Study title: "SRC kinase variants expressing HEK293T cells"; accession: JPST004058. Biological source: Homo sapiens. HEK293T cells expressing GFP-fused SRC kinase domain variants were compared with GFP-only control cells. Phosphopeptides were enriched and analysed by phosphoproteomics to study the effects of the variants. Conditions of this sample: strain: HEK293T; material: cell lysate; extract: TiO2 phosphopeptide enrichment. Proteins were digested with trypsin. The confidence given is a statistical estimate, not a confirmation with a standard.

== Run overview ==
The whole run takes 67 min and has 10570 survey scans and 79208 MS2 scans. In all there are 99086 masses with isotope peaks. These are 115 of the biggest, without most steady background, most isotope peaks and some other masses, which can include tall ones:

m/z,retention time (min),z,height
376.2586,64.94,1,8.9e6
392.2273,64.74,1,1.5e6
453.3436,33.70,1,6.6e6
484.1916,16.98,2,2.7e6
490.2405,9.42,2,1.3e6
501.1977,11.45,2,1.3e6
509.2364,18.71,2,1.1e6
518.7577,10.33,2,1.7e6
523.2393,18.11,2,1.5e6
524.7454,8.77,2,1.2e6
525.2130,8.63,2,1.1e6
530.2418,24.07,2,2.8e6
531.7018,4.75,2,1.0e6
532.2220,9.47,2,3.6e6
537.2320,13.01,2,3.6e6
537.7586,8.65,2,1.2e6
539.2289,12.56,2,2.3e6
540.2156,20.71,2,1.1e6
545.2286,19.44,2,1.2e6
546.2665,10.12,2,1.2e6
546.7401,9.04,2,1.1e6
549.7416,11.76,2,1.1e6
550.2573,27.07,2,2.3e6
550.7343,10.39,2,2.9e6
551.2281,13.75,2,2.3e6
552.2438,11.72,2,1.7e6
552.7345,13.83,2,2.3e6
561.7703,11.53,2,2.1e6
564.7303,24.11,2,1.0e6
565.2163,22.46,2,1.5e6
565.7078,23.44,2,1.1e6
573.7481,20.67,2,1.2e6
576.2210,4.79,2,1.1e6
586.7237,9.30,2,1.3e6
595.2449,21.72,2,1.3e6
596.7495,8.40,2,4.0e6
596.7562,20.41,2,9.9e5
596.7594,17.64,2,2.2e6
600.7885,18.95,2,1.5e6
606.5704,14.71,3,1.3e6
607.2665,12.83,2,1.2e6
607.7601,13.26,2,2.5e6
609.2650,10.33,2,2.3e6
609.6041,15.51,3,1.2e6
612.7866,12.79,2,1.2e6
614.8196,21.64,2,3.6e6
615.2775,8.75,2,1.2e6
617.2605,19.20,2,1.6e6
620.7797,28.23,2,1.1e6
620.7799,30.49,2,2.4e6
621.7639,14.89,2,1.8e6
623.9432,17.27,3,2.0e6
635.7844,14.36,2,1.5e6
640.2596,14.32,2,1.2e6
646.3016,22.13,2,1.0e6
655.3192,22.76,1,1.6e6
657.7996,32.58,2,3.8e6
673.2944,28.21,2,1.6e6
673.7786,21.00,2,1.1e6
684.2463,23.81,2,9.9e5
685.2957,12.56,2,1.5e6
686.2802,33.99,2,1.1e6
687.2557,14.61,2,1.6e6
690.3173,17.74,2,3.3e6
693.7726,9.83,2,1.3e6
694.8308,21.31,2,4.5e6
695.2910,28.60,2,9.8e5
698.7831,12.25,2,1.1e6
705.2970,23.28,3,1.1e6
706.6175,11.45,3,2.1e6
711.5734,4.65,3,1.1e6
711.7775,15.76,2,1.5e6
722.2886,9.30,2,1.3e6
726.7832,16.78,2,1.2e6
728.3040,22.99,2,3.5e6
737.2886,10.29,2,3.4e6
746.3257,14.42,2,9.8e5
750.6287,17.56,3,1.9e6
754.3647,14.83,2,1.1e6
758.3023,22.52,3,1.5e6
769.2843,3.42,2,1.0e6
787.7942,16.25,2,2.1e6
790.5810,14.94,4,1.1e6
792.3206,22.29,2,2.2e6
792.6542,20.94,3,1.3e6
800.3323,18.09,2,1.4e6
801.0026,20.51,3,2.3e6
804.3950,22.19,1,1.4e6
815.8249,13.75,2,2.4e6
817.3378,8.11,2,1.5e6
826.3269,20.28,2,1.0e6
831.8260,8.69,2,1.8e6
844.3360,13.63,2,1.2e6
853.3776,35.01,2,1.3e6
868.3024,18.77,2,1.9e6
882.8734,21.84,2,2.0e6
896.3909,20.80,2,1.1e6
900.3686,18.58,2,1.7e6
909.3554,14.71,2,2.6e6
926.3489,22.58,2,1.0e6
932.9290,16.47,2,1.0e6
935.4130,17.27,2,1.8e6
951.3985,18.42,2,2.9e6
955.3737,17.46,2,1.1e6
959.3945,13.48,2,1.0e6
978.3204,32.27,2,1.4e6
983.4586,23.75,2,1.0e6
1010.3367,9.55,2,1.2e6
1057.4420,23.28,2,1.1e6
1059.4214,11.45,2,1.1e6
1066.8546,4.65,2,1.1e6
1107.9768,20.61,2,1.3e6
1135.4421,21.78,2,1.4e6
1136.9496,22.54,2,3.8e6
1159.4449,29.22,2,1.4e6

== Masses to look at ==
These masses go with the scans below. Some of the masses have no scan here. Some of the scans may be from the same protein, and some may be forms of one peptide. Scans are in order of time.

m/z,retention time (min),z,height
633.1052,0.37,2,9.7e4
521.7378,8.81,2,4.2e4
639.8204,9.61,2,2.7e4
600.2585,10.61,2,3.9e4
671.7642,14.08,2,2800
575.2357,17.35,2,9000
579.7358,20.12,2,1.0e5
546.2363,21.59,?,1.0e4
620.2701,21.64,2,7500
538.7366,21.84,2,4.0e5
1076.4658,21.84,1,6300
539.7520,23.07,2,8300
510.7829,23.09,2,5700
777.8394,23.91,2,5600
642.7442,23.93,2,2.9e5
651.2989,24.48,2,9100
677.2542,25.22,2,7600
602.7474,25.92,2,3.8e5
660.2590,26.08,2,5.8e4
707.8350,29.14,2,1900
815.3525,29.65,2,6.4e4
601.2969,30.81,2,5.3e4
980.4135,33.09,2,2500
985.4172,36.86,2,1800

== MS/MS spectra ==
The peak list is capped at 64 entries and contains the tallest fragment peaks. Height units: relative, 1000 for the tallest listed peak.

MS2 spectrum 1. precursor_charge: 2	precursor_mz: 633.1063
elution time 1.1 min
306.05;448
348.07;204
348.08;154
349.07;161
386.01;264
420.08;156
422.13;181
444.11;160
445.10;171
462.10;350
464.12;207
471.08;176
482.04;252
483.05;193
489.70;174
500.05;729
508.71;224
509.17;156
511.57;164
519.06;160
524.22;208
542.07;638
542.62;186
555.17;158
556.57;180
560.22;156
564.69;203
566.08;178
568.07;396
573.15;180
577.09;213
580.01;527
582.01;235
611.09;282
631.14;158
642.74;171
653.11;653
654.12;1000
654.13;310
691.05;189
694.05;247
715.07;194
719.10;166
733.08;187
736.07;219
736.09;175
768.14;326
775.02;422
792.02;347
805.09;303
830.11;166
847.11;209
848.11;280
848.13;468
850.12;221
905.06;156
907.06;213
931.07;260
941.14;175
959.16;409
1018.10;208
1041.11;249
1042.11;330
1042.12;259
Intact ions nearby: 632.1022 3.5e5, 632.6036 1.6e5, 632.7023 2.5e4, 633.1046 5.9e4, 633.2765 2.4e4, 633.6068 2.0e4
Fragment ions: nothing assigned
Possible sequences: none found

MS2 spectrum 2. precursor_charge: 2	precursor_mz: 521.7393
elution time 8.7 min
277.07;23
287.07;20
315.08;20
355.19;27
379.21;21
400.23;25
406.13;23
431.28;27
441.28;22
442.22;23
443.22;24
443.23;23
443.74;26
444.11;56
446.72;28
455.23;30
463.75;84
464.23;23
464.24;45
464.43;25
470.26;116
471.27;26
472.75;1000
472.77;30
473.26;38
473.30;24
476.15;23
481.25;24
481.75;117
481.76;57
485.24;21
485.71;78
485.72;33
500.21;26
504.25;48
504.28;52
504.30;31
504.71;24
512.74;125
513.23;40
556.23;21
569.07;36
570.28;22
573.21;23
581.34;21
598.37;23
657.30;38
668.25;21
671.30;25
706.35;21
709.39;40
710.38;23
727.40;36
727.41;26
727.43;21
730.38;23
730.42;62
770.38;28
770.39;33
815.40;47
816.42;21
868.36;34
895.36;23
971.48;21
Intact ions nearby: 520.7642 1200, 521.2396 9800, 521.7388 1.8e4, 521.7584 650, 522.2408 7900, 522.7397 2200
Fragment ions: 472.75 is prec-H3PO4 2+, 504.28 is y4, 512.74 is prec-H2O 2+, 513.23 is prec-NH3 2+, 657.30 is b6-H3PO4, 668.25 is b5, 770.38 is b7-H3PO4, 868.36 is b7
Possible sequences: {"RTNS(ph)ESLR": "55%", "RT(ph)NSESLR": "20%", "AY(ph)EKPPEK at M+1": "10%"}

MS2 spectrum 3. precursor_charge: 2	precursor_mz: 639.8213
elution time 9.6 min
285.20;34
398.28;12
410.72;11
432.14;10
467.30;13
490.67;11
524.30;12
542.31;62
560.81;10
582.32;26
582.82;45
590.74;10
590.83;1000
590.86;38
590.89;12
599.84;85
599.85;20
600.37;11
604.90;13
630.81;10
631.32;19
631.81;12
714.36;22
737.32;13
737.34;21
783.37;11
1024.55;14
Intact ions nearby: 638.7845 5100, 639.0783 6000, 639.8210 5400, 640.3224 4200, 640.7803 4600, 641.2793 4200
Fragment ions: 285.20 is b2, 467.30 is b4-H3PO4, 542.31 is y5, 590.83 is prec-H3PO4 2+, 630.81 is prec-H2O 2+, 631.32 is prec-NH3 2+, 714.36 is y7, 737.34 is b6, 783.37 is y8-H3PO4, 1024.55 is y10-H3PO4
Possible sequences: {"RKLS(ph)GDQPAAR": "99%"}

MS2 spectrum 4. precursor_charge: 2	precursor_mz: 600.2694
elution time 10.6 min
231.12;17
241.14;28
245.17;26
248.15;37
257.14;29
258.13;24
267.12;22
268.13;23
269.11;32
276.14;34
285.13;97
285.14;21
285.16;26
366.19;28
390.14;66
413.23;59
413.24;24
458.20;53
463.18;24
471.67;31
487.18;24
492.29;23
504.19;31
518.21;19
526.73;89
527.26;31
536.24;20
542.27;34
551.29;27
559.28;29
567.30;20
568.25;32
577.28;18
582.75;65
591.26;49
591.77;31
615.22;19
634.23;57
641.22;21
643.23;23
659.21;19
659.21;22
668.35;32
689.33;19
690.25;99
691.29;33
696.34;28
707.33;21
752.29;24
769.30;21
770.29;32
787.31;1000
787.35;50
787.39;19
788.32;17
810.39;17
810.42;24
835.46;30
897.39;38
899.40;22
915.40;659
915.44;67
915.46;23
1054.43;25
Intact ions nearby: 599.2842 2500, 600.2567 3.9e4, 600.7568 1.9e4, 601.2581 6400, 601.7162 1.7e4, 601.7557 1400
Fragment ions: 257.14 is a2, 267.12 is b2-H2O, 285.13 is b2, 390.14 is y2, 413.23 is b3, 458.20 is y7 2+, 504.19 is y3, 518.21 is b8-H2O 2+, 526.73 is y8 2+, 567.30 is b5, 591.26 is prec-H2O 2+, 615.22 is y4-H2O, 668.35 is a6, 690.25 is y5, 696.34 is b6, 787.31 is y6, 810.39 is b7, 897.39 is y7-H2O, 915.40 is y7
Possible sequences: {"FHKPGENY(ph)K": "99%"}

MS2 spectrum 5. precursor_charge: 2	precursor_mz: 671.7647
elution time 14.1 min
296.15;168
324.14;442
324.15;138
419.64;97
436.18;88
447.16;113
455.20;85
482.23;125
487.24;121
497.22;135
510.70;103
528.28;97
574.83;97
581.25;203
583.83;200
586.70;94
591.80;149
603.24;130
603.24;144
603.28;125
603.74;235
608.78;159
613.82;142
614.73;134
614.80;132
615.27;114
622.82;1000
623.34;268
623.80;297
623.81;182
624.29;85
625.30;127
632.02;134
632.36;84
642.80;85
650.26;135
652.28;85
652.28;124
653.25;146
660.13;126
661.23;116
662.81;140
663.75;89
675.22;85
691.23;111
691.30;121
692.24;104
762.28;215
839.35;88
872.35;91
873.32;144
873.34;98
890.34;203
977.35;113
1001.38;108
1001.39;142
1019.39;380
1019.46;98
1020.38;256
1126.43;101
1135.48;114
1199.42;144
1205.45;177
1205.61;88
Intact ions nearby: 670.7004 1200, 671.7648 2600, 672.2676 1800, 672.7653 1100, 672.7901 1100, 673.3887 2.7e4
Fragment ions: 296.15 is a2, 324.14 is b2, 581.25 is b4, 603.24 is y9 2+, 624.29 is a5, 652.28 is b5, 691.30 is b6-H2O, 762.28 is y6, 873.32 is y7-NH3, 890.34 is y7, 1001.38 is y8-H2O, 1019.39 is y8, 1205.45 is y9
Possible sequences: {"HWEQAGEY(ph)SR": "99%"}

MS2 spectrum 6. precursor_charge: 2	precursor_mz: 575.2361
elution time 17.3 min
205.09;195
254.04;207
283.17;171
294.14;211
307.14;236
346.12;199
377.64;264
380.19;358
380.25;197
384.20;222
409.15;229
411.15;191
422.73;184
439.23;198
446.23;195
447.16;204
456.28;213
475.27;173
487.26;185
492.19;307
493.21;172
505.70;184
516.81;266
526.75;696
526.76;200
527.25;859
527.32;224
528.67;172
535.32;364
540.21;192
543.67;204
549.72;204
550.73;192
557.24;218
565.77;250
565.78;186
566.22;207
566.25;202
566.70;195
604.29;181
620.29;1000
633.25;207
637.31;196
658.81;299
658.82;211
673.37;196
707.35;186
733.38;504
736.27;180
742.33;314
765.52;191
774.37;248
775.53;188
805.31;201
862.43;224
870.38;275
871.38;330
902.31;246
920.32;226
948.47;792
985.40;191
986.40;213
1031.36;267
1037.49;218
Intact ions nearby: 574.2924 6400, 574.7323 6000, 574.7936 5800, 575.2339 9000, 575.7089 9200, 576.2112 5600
Fragment ions: 307.14 is y2, 566.22 is prec-H2O 2+
Possible sequences: {"AEYNLT(ph)AC(cam)K": "50%", "AEY(ph)NLTAC(cam)K": "5%"}
Positional isomers that this scan does not fully resolve.

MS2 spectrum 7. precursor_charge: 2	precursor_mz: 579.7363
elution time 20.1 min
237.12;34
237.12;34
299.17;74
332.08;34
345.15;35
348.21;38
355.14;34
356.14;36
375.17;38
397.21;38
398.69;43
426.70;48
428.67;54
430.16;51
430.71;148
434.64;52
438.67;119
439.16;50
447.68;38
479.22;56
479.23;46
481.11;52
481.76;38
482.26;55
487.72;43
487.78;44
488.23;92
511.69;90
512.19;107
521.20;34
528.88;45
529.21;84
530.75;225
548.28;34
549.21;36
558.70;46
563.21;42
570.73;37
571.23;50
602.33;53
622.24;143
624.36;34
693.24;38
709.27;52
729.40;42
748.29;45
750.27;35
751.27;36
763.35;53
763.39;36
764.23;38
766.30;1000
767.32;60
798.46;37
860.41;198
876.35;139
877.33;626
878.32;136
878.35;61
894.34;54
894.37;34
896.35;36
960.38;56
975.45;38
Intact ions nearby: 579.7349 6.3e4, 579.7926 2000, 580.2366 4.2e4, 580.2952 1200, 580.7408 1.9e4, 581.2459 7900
Fragment ions: 237.12 is a2, 355.14 is y5 2+, 375.17 is b3-H2O, 438.67 is y7-H2O 2+, 439.16 is y7-NH3 2+, 447.68 is y7 2+, 529.21 is y8 2+, 530.75 is prec-H3PO4 2+, 570.73 is prec-H2O 2+, 571.23 is prec-NH3 2+, 622.24 is y4, 709.27 is y5, 748.29 is y6-H2O, 766.30 is y6, 876.35 is y7-H2O, 877.33 is y7-NH3, 894.34 is y7
Possible sequences: {"TYQGSY(ph)GFR": "99%"}

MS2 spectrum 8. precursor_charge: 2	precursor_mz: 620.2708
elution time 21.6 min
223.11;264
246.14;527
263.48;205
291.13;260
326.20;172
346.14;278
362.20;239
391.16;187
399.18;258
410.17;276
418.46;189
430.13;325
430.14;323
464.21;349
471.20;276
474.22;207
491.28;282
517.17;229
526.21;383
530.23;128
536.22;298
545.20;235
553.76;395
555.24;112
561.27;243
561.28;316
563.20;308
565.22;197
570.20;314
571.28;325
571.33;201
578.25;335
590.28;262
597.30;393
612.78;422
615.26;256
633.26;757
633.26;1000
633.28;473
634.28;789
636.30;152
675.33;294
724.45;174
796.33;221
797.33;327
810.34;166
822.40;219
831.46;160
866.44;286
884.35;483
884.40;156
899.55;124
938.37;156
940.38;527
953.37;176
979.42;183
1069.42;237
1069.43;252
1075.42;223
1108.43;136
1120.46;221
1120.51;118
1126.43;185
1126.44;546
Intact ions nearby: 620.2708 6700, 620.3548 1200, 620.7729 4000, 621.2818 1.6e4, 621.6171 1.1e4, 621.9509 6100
Fragment ions: 430.13 is int SVY(ph), 526.21 is y9-H2O 2+, 571.28 is prec-H3PO4 2+, 615.26 is y5-H2O, 633.26 is y5, 796.33 is y6, 940.38 is y8, 1069.42 is y9, 1075.42 is b10-H2O, 1108.43 is y10-H2O, 1126.44 is y10
Possible sequences: {"LGEGSYGSVY(ph)K": "98%"}

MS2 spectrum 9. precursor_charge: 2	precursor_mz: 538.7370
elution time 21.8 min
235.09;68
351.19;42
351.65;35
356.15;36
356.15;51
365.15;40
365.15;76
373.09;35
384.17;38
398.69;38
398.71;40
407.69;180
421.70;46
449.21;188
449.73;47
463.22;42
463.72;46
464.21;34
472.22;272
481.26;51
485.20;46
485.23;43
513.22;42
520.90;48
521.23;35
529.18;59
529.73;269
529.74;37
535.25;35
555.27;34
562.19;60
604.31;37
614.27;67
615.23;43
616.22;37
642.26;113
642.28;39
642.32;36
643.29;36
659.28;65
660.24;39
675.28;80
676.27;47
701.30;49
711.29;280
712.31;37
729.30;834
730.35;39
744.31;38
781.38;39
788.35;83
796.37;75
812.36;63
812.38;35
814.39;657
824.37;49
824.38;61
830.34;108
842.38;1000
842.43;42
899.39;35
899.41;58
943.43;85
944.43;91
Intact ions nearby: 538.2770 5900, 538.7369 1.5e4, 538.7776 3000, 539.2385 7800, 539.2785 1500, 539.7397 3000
Fragment ions: 529.73 is prec-H2O 2+, 555.27 is b6-NH3, 562.19 is y4, 675.28 is y5, 788.35 is y6, 944.43 is y8-H2O
Possible sequences: {"NSSIIGDY(ph)K": "90%"}

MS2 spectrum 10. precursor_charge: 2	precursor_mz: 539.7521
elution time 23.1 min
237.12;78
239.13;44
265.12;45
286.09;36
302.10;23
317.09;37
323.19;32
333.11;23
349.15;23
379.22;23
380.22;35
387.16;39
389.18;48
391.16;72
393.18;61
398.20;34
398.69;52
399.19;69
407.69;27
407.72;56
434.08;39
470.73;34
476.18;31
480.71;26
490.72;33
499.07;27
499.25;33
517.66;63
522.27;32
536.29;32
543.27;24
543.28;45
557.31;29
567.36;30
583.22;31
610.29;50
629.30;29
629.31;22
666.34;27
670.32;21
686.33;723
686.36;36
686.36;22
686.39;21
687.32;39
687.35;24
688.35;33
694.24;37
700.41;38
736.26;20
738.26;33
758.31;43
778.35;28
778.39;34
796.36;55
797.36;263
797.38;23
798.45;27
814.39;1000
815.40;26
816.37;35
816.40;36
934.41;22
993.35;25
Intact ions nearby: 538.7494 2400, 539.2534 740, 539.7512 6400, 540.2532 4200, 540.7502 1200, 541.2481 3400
Compared with scan 7, the neutral mass is about 79.97 Da lighter. Moved by the same mass, divided by the ion's charge: scan 7's y5 to 629.30, y6 to 686.33, y7 to 814.39, y7 2+ to 407.69.
Fragment ions: 237.12 is a2, 265.12 is b2, 393.18 is b3, 398.69 is y7-H2O 2+, 399.19 is y7-NH3 2+, 407.69 is y7 2+, 480.71 is y8-NH3 2+, 629.30 is y5, 686.33 is y6, 796.36 is y7-H2O, 797.36 is y7-NH3, 814.39 is y7
Possible sequences: {"TYQGSYGFR": "90%"}

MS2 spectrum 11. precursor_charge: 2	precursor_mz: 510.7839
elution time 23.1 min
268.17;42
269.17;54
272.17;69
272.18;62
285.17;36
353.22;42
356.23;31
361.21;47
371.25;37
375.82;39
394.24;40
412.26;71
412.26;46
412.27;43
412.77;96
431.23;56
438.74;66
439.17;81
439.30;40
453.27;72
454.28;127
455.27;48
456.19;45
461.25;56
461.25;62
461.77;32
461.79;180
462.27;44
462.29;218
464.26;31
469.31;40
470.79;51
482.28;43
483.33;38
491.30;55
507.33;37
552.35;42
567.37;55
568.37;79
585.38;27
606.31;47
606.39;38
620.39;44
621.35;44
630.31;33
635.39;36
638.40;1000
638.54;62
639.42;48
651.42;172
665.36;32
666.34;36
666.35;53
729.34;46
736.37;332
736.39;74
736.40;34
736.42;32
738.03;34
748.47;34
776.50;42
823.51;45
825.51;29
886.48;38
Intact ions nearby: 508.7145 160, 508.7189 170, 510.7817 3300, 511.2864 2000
Fragment ions: 356.23 is b3, 439.17 is y3, 454.28 is y4-H3PO4, 461.79 is prec-H3PO4 2+, 469.31 is b4, 567.37 is y5-H3PO4, 748.47 is b7-H3PO4
Possible sequences: {"KVQLLPS(ph)R": "65%", "VKQLLPS(ph)R": "25%"}
Two adjacent residues could be the other way round.

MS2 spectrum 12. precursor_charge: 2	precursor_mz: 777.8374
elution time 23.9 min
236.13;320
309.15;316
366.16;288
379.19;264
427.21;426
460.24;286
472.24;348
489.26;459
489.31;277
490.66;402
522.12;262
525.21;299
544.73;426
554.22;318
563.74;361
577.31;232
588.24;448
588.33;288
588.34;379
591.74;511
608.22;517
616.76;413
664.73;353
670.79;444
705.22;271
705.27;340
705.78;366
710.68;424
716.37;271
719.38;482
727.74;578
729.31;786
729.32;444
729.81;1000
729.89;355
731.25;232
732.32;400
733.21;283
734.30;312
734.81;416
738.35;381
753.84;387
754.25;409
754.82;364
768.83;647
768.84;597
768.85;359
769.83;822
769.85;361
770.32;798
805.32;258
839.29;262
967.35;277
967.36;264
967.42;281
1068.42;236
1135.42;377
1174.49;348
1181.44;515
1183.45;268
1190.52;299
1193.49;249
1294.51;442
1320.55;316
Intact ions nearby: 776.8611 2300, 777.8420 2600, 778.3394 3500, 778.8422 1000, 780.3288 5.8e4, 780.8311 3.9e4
Fragment ions: 366.16 is b3, 472.24 is y4-NH3, 588.33 is y5, 729.31 is y11 2+, 729.81 is y11 2+ isotope, 768.83 is prec-H2O 2+, 967.35 is b7, 1181.44 is b9, 1294.51 is b10, 1320.55 is y10
Possible sequences: {"PHMQTY(ph)EVDLNK": "98%"}

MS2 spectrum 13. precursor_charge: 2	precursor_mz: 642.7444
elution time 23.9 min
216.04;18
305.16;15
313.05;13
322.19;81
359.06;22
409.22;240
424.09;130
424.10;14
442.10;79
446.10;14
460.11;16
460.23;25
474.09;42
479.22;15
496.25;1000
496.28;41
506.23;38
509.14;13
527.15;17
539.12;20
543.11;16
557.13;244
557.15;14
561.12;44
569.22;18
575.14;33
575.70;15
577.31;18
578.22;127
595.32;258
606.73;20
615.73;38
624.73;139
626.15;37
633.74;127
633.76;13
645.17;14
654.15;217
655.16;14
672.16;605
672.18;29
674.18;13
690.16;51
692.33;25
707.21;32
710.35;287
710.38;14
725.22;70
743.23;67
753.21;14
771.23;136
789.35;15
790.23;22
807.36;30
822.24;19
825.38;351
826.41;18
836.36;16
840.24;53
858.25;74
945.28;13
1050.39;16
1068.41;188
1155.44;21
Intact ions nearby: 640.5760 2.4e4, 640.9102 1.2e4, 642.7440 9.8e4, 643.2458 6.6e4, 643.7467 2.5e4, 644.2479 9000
Fragment ions: 305.16 is y2-NH3, 322.19 is y2, 359.06 is int Y(ph)D, 409.22 is y3, 442.10 is b3-H2O, 446.10 is int SY(ph)D, 460.11 is b3, 474.09 is int Y(ph)DD, 479.22 is y4-NH3, 496.25 is y4, 557.13 is b4-H2O, 561.12 is int SY(ph)DD, 569.22 is y9-H2O 2+, 575.14 is b4, 577.31 is y5-H2O, 578.22 is y9 2+, 595.32 is y5, 633.74 is prec-H2O 2+, 672.16 is b5-H2O, 690.16 is b5, 692.33 is y6-H2O, 710.35 is y6, 771.23 is b6-H2O, 807.36 is y7-H2O, 825.38 is y7, 858.25 is b7-H2O, 945.28 is b8-H2O, 1050.39 is y8-H2O, 1068.41 is y8, 1155.44 is y9
Possible sequences: {"ESY(ph)DDVSSFR": "99%"}

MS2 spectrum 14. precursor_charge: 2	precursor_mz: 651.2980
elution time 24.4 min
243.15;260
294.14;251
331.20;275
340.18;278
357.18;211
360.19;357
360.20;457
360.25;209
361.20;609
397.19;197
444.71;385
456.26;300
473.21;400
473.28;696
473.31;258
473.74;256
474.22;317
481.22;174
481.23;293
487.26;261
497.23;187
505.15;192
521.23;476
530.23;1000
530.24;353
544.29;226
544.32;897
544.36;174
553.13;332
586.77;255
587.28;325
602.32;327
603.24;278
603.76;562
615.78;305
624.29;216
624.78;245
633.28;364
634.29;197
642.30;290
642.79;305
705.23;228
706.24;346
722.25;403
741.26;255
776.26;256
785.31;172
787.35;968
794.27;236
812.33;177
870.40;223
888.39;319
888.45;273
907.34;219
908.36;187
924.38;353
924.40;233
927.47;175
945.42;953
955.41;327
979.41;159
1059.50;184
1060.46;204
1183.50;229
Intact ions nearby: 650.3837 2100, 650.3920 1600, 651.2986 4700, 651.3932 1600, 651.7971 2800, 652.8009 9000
Fragment ions: 357.18 is b3, 360.20 is y4, 444.71 is y8 2+, 456.26 is y5-NH3, 473.21 is y9 2+, 473.28 is y5, 497.23 is b5-H2O, 521.23 is y10-H2O 2+, 530.23 is y10 2+, 544.32 is y6, 586.77 is y11 2+, 587.28 is y11 2+ isotope, 602.32 is prec-H3PO4 2+, 642.30 is prec-H2O 2+, 642.79 is prec-NH3 2+, 741.26 is b6-NH3, 787.35 is y7, 870.40 is y8-H2O, 888.39 is y8, 924.38 is b8-H2O, 945.42 is y9
Possible sequences: {"ELNGTY(ph)AIAGGR": "99%"}

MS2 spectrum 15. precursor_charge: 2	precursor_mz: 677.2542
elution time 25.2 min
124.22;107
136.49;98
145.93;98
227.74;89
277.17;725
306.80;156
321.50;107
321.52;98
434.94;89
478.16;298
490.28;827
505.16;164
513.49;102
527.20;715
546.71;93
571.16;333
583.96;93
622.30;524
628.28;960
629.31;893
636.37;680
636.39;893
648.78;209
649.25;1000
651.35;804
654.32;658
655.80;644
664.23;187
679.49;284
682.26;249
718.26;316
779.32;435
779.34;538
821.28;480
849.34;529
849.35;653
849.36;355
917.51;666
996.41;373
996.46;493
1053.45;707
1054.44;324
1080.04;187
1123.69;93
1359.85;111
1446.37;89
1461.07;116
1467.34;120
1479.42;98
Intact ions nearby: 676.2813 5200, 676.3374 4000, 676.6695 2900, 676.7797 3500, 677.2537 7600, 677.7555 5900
Fragment ions: 505.16 is b4, 849.36 is y6, 996.41 is y7, 1053.45 is y8
Possible sequences: {"GY(ph)GFAEY(ph)MKK": "90%"}

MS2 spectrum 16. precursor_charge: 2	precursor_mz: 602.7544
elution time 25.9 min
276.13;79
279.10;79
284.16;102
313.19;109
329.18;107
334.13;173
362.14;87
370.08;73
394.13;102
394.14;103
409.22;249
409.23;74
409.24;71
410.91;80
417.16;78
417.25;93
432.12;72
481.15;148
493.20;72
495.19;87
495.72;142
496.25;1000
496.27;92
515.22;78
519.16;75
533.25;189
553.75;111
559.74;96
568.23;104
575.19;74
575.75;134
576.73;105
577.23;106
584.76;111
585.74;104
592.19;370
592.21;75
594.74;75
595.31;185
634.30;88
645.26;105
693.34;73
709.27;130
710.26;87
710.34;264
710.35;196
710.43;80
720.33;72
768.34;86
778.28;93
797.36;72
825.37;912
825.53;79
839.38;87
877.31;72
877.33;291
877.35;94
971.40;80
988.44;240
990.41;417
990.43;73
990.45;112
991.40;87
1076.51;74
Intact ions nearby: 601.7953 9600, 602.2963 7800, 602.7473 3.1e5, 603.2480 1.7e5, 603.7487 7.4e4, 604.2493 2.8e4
Against scan 13, the neutral mass is about 79.98 Da lighter. The peaks in common include scan 13's y3, y4, y5, y6 and y7. Shifted by that mass: that scan's y8 to 988.44.
Fragment ions: 362.14 is b3-H2O, 409.22 is y3, 481.15 is int SYDD, 496.25 is y4, 592.19 is b5-H2O, 595.31 is y5, 709.27 is b6, 710.34 is y6, 778.28 is b7-H2O, 825.37 is y7, 971.40 is y8-NH3, 988.44 is y8
Possible sequences: {"ESYDDVSSFR": "90%"}

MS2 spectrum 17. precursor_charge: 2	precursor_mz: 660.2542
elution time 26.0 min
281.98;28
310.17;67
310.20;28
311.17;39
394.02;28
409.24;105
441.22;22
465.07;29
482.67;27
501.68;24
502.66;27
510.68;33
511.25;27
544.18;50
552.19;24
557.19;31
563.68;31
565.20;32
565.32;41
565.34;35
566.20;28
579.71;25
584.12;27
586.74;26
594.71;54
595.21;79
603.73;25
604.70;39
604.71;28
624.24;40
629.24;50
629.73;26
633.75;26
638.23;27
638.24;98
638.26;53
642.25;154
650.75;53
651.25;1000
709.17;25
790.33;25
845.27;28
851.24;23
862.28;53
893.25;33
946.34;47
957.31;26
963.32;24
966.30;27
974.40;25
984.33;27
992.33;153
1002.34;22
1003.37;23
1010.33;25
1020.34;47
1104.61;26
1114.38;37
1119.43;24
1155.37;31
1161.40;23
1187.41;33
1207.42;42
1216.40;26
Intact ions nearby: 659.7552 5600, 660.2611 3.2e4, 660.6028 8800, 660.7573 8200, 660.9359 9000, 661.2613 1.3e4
Fragment ions: 310.17 is y2, 409.24 is y3, 501.68 is y8-H2O 2+, 510.68 is y8 2+, 566.20 is y9-H2O 2+, 594.71 is y10-H2O 2+, 595.21 is y10-H2O 2+ isotope, 651.25 is prec-H2O 2+, 893.25 is b8-H2O, 963.32 is y7, 992.33 is b9-H2O, 1002.34 is y8-H2O, 1010.33 is b9, 1020.34 is y8, 1155.37 is b10-H2O
Possible sequences: {"LGEGS(ph)Y(ph)GSVYK": "55%", "LGEGSY(ph)GS(ph)VYK": "25%", "LGEGS(ph)YGS(ph)VYK": "10%"}
Positional isomers that this scan does not fully resolve.

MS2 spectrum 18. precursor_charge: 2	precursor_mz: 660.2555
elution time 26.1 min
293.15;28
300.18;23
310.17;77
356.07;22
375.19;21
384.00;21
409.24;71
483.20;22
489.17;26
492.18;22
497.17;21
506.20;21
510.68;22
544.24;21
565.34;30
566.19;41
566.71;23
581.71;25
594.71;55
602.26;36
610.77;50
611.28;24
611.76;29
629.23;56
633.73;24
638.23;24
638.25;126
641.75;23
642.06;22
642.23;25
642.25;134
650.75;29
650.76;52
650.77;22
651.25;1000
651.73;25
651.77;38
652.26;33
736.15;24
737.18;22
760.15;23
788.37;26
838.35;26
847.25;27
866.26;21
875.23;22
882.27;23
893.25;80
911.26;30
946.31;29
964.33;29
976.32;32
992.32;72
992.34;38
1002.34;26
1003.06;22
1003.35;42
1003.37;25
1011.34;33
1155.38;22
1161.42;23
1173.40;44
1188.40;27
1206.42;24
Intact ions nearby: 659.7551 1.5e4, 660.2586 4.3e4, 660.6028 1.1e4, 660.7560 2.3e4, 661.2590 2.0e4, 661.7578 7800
Fragment ions: 293.15 is y2-NH3, 310.17 is y2, 409.24 is y3, 510.68 is y8 2+, 566.19 is y9-H2O 2+, 594.71 is y10-H2O 2+, 651.25 is prec-H2O 2+, 651.73 is prec-NH3 2+, 893.25 is b8-H2O, 911.26 is b8, 946.31 is y7-NH3, 992.32 is b9-H2O, 1002.34 is y8-H2O, 1155.38 is b10-H2O, 1173.40 is b10, 1188.40 is y10-H2O, 1206.42 is y10
Possible sequences: {"LGEGS(ph)Y(ph)GSVYK": "85%", "LGEGSY(ph)GS(ph)VYK": "5%"}
Positional isomers that this scan does not fully resolve.

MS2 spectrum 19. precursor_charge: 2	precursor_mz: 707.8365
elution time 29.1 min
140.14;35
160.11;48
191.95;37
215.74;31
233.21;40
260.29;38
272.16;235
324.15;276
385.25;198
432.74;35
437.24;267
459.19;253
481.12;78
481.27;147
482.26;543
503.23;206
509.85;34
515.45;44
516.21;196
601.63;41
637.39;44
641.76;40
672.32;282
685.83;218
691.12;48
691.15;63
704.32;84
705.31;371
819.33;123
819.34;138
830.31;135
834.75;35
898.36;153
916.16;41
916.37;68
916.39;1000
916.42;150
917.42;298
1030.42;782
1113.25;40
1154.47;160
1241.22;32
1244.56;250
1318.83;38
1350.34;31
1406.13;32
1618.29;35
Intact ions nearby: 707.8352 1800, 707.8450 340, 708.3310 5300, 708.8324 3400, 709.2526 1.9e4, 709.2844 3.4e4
Fragment ions: 272.16 is b3, 385.25 is b4, 481.27 is b5-H2O, 482.26 is b5-NH3, 503.23 is y3, 672.32 is y11 2+, 819.33 is y6, 898.36 is y7-H2O, 916.39 is y7, 1030.42 is y8, 1244.56 is y10
Possible sequences: {"AVTLNPDNSY(ph)IK": "99%"}

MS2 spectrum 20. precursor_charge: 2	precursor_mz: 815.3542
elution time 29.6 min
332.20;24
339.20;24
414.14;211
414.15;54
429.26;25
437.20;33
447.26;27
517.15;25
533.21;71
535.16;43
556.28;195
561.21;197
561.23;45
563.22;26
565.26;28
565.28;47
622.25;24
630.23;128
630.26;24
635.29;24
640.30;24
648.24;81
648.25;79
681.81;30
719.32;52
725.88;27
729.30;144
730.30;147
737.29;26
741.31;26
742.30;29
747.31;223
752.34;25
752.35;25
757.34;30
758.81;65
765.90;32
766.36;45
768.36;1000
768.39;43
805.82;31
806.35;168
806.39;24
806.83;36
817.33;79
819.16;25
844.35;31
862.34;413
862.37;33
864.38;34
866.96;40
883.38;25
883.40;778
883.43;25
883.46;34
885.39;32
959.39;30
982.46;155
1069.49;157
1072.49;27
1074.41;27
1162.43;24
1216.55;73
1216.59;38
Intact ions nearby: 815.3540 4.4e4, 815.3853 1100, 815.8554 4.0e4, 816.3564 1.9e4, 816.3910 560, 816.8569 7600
Fragment ions: 332.20 is y3, 414.14 is b3, 533.21 is a4, 535.16 is int GY(ph)FS, 556.28 is y5, 561.21 is b4, 630.23 is b5-H2O, 648.24 is b5, 719.32 is a6, 729.30 is b6-H2O, 730.30 is y12 2+, 742.30 is b13 2+, 747.31 is b6, 758.81 is y13 2+, 766.36 is prec-H3PO4 2+, 768.36 is y7, 806.35 is prec-H2O 2+, 806.83 is prec-NH3 2+, 862.34 is b7, 883.40 is y8, 959.39 is b8, 982.46 is y9, 1069.49 is y10, 1074.41 is b9, 1216.55 is y11
Possible sequences: {"LGY(ph)FSVDPDSHQGK": "99%"}

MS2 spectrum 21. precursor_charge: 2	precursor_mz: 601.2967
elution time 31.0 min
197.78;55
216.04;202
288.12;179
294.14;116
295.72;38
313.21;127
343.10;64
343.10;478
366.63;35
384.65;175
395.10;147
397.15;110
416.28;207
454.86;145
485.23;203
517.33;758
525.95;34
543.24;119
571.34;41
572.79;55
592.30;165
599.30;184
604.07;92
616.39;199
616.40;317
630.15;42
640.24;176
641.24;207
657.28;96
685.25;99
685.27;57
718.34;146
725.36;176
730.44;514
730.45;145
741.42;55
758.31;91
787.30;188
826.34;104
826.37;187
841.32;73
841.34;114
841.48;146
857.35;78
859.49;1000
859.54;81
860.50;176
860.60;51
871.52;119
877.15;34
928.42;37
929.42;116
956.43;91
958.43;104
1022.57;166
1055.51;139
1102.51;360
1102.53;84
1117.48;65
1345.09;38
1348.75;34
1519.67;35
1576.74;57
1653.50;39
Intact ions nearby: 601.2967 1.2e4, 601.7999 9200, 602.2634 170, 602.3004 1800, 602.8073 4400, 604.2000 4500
Fragment ions: 343.10 is b2, 416.28 is y4, 517.33 is y5, 543.24 is y9-NH3 2+, 592.30 is prec-H2O 2+, 616.40 is y6, 685.27 is b5, 730.45 is y7, 841.48 is y8-H2O, 859.49 is y8, 1102.51 is y9
Possible sequences: {"VY(ph)ENVTGLVK": "99%"}

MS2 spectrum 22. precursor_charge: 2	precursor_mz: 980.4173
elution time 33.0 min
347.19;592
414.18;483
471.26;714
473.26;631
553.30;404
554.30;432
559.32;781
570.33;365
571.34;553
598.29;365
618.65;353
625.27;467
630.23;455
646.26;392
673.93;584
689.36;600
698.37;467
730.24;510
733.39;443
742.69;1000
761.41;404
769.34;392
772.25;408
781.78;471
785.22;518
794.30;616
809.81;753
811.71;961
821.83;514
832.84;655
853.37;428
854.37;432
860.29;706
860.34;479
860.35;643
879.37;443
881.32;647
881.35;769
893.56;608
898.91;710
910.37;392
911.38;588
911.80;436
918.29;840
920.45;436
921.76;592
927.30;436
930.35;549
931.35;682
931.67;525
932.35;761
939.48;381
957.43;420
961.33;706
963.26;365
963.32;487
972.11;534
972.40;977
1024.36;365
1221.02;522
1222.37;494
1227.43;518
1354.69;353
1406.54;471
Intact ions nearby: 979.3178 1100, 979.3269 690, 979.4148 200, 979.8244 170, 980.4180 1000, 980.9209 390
Fragment ions: 471.26 is b4, 553.30 is b5-NH3, 570.33 is b5, 733.39 is b6, 860.29 is y6, 920.45 is b8-NH3, 1227.43 is y9
Possible sequences: {"QITQVYGFYDEC(cam)QT(ph)K": "50%", "QITQVYGFY(ph)DEC(cam)QTK": "40%"}
Positional isomers that this scan does not fully resolve.

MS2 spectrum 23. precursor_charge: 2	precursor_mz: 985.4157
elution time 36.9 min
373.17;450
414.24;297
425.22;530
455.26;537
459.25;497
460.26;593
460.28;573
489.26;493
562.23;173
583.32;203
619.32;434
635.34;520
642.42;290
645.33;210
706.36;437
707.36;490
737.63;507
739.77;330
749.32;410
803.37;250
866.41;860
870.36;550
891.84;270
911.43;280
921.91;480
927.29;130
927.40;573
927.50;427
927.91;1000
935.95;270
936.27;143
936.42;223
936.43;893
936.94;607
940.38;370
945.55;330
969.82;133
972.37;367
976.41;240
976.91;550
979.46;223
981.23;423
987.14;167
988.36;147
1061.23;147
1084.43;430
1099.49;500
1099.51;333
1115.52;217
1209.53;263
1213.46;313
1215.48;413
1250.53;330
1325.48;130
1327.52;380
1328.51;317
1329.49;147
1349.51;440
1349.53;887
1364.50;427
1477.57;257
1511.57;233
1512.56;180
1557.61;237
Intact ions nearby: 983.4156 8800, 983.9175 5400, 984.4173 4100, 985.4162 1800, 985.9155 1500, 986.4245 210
Fragment ions: 459.25 is y4, 645.33 is y6, 936.43 is prec-H3PO4 2+, 940.38 is y8, 976.41 is prec-H2O 2+, 976.91 is prec-NH3 2+, 1084.43 is y10, 1099.49 is b11-H3PO4, 1115.52 is y11-H3PO4, 1213.46 is y11, 1325.48 is b12, 1328.51 is y12, 1364.50 is b13-H2O, 1511.57 is b14
Possible sequences: {"WGLGLDDEGSS(ph)QGEPQSK": "75%", "WGLGLDDEGS(ph)SQGEPQSK": "15%"}
Positional isomers that this scan does not fully resolve.

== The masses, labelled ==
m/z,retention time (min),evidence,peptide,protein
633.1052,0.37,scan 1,not assigned,-
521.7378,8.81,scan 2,RTNS(ph)ESLR (uncertain),"ZNF507, if the peptide is right"
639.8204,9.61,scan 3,RKLS(ph)GDQPAAR,TCOF1
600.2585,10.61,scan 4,FHKPGENY(ph)K,QARS1
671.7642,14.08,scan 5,HWEQAGEY(ph)SR,IFT172
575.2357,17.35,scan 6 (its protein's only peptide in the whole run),AEYNLT(ph)AC(cam)K (uncertain),"ZNF800, if the peptide is right (rests on one peptide)"
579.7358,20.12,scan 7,TYQGSY(ph)GFR,TP53
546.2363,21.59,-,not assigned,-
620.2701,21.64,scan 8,LGEGSYGSVY(ph)K,STK4
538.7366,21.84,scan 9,NSSIIGDY(ph)K,RABGAP1
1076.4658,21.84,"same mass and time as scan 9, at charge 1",NSSIIGDY(ph)K,RABGAP1
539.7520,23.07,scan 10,TYQGSYGFR,TP53
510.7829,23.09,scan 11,KVQLLPS(ph)R (uncertain),"POM121 (or a close relative), if the peptide is right"
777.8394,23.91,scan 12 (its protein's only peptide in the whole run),PHMQTY(ph)EVDLNK,SDHB (rests on one peptide)
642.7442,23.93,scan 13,ESY(ph)DDVSSFR,EBNA1BP2
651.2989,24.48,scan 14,ELNGTY(ph)AIAGGR,SYK
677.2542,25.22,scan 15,GY(ph)GFAEY(ph)MKK,RAVER1
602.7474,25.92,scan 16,ESYDDVSSFR,EBNA1BP2
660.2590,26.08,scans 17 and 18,LGEGS(ph)Y(ph)GSVYK (site uncertain),STK4
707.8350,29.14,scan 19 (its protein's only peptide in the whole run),AVTLNPDNSY(ph)IK,IFIT5 (rests on one peptide)
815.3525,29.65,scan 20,LGY(ph)FSVDPDSHQGK,QARS1
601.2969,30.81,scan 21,VY(ph)ENVTGLVK,PTK2
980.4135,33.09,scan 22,QITQVYGFYDEC(cam)QT(ph)K (site uncertain),PPP6C
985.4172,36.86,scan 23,WGLGLDDEGSS(ph)QGEPQSK (site uncertain),CREBBP

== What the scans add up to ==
- Scans 4 and 20: 2 peptides of Glutamine--tRNA ligase (QARS1, P47897). These scans cover residues 231-239 and 746-759 of its 775 residues.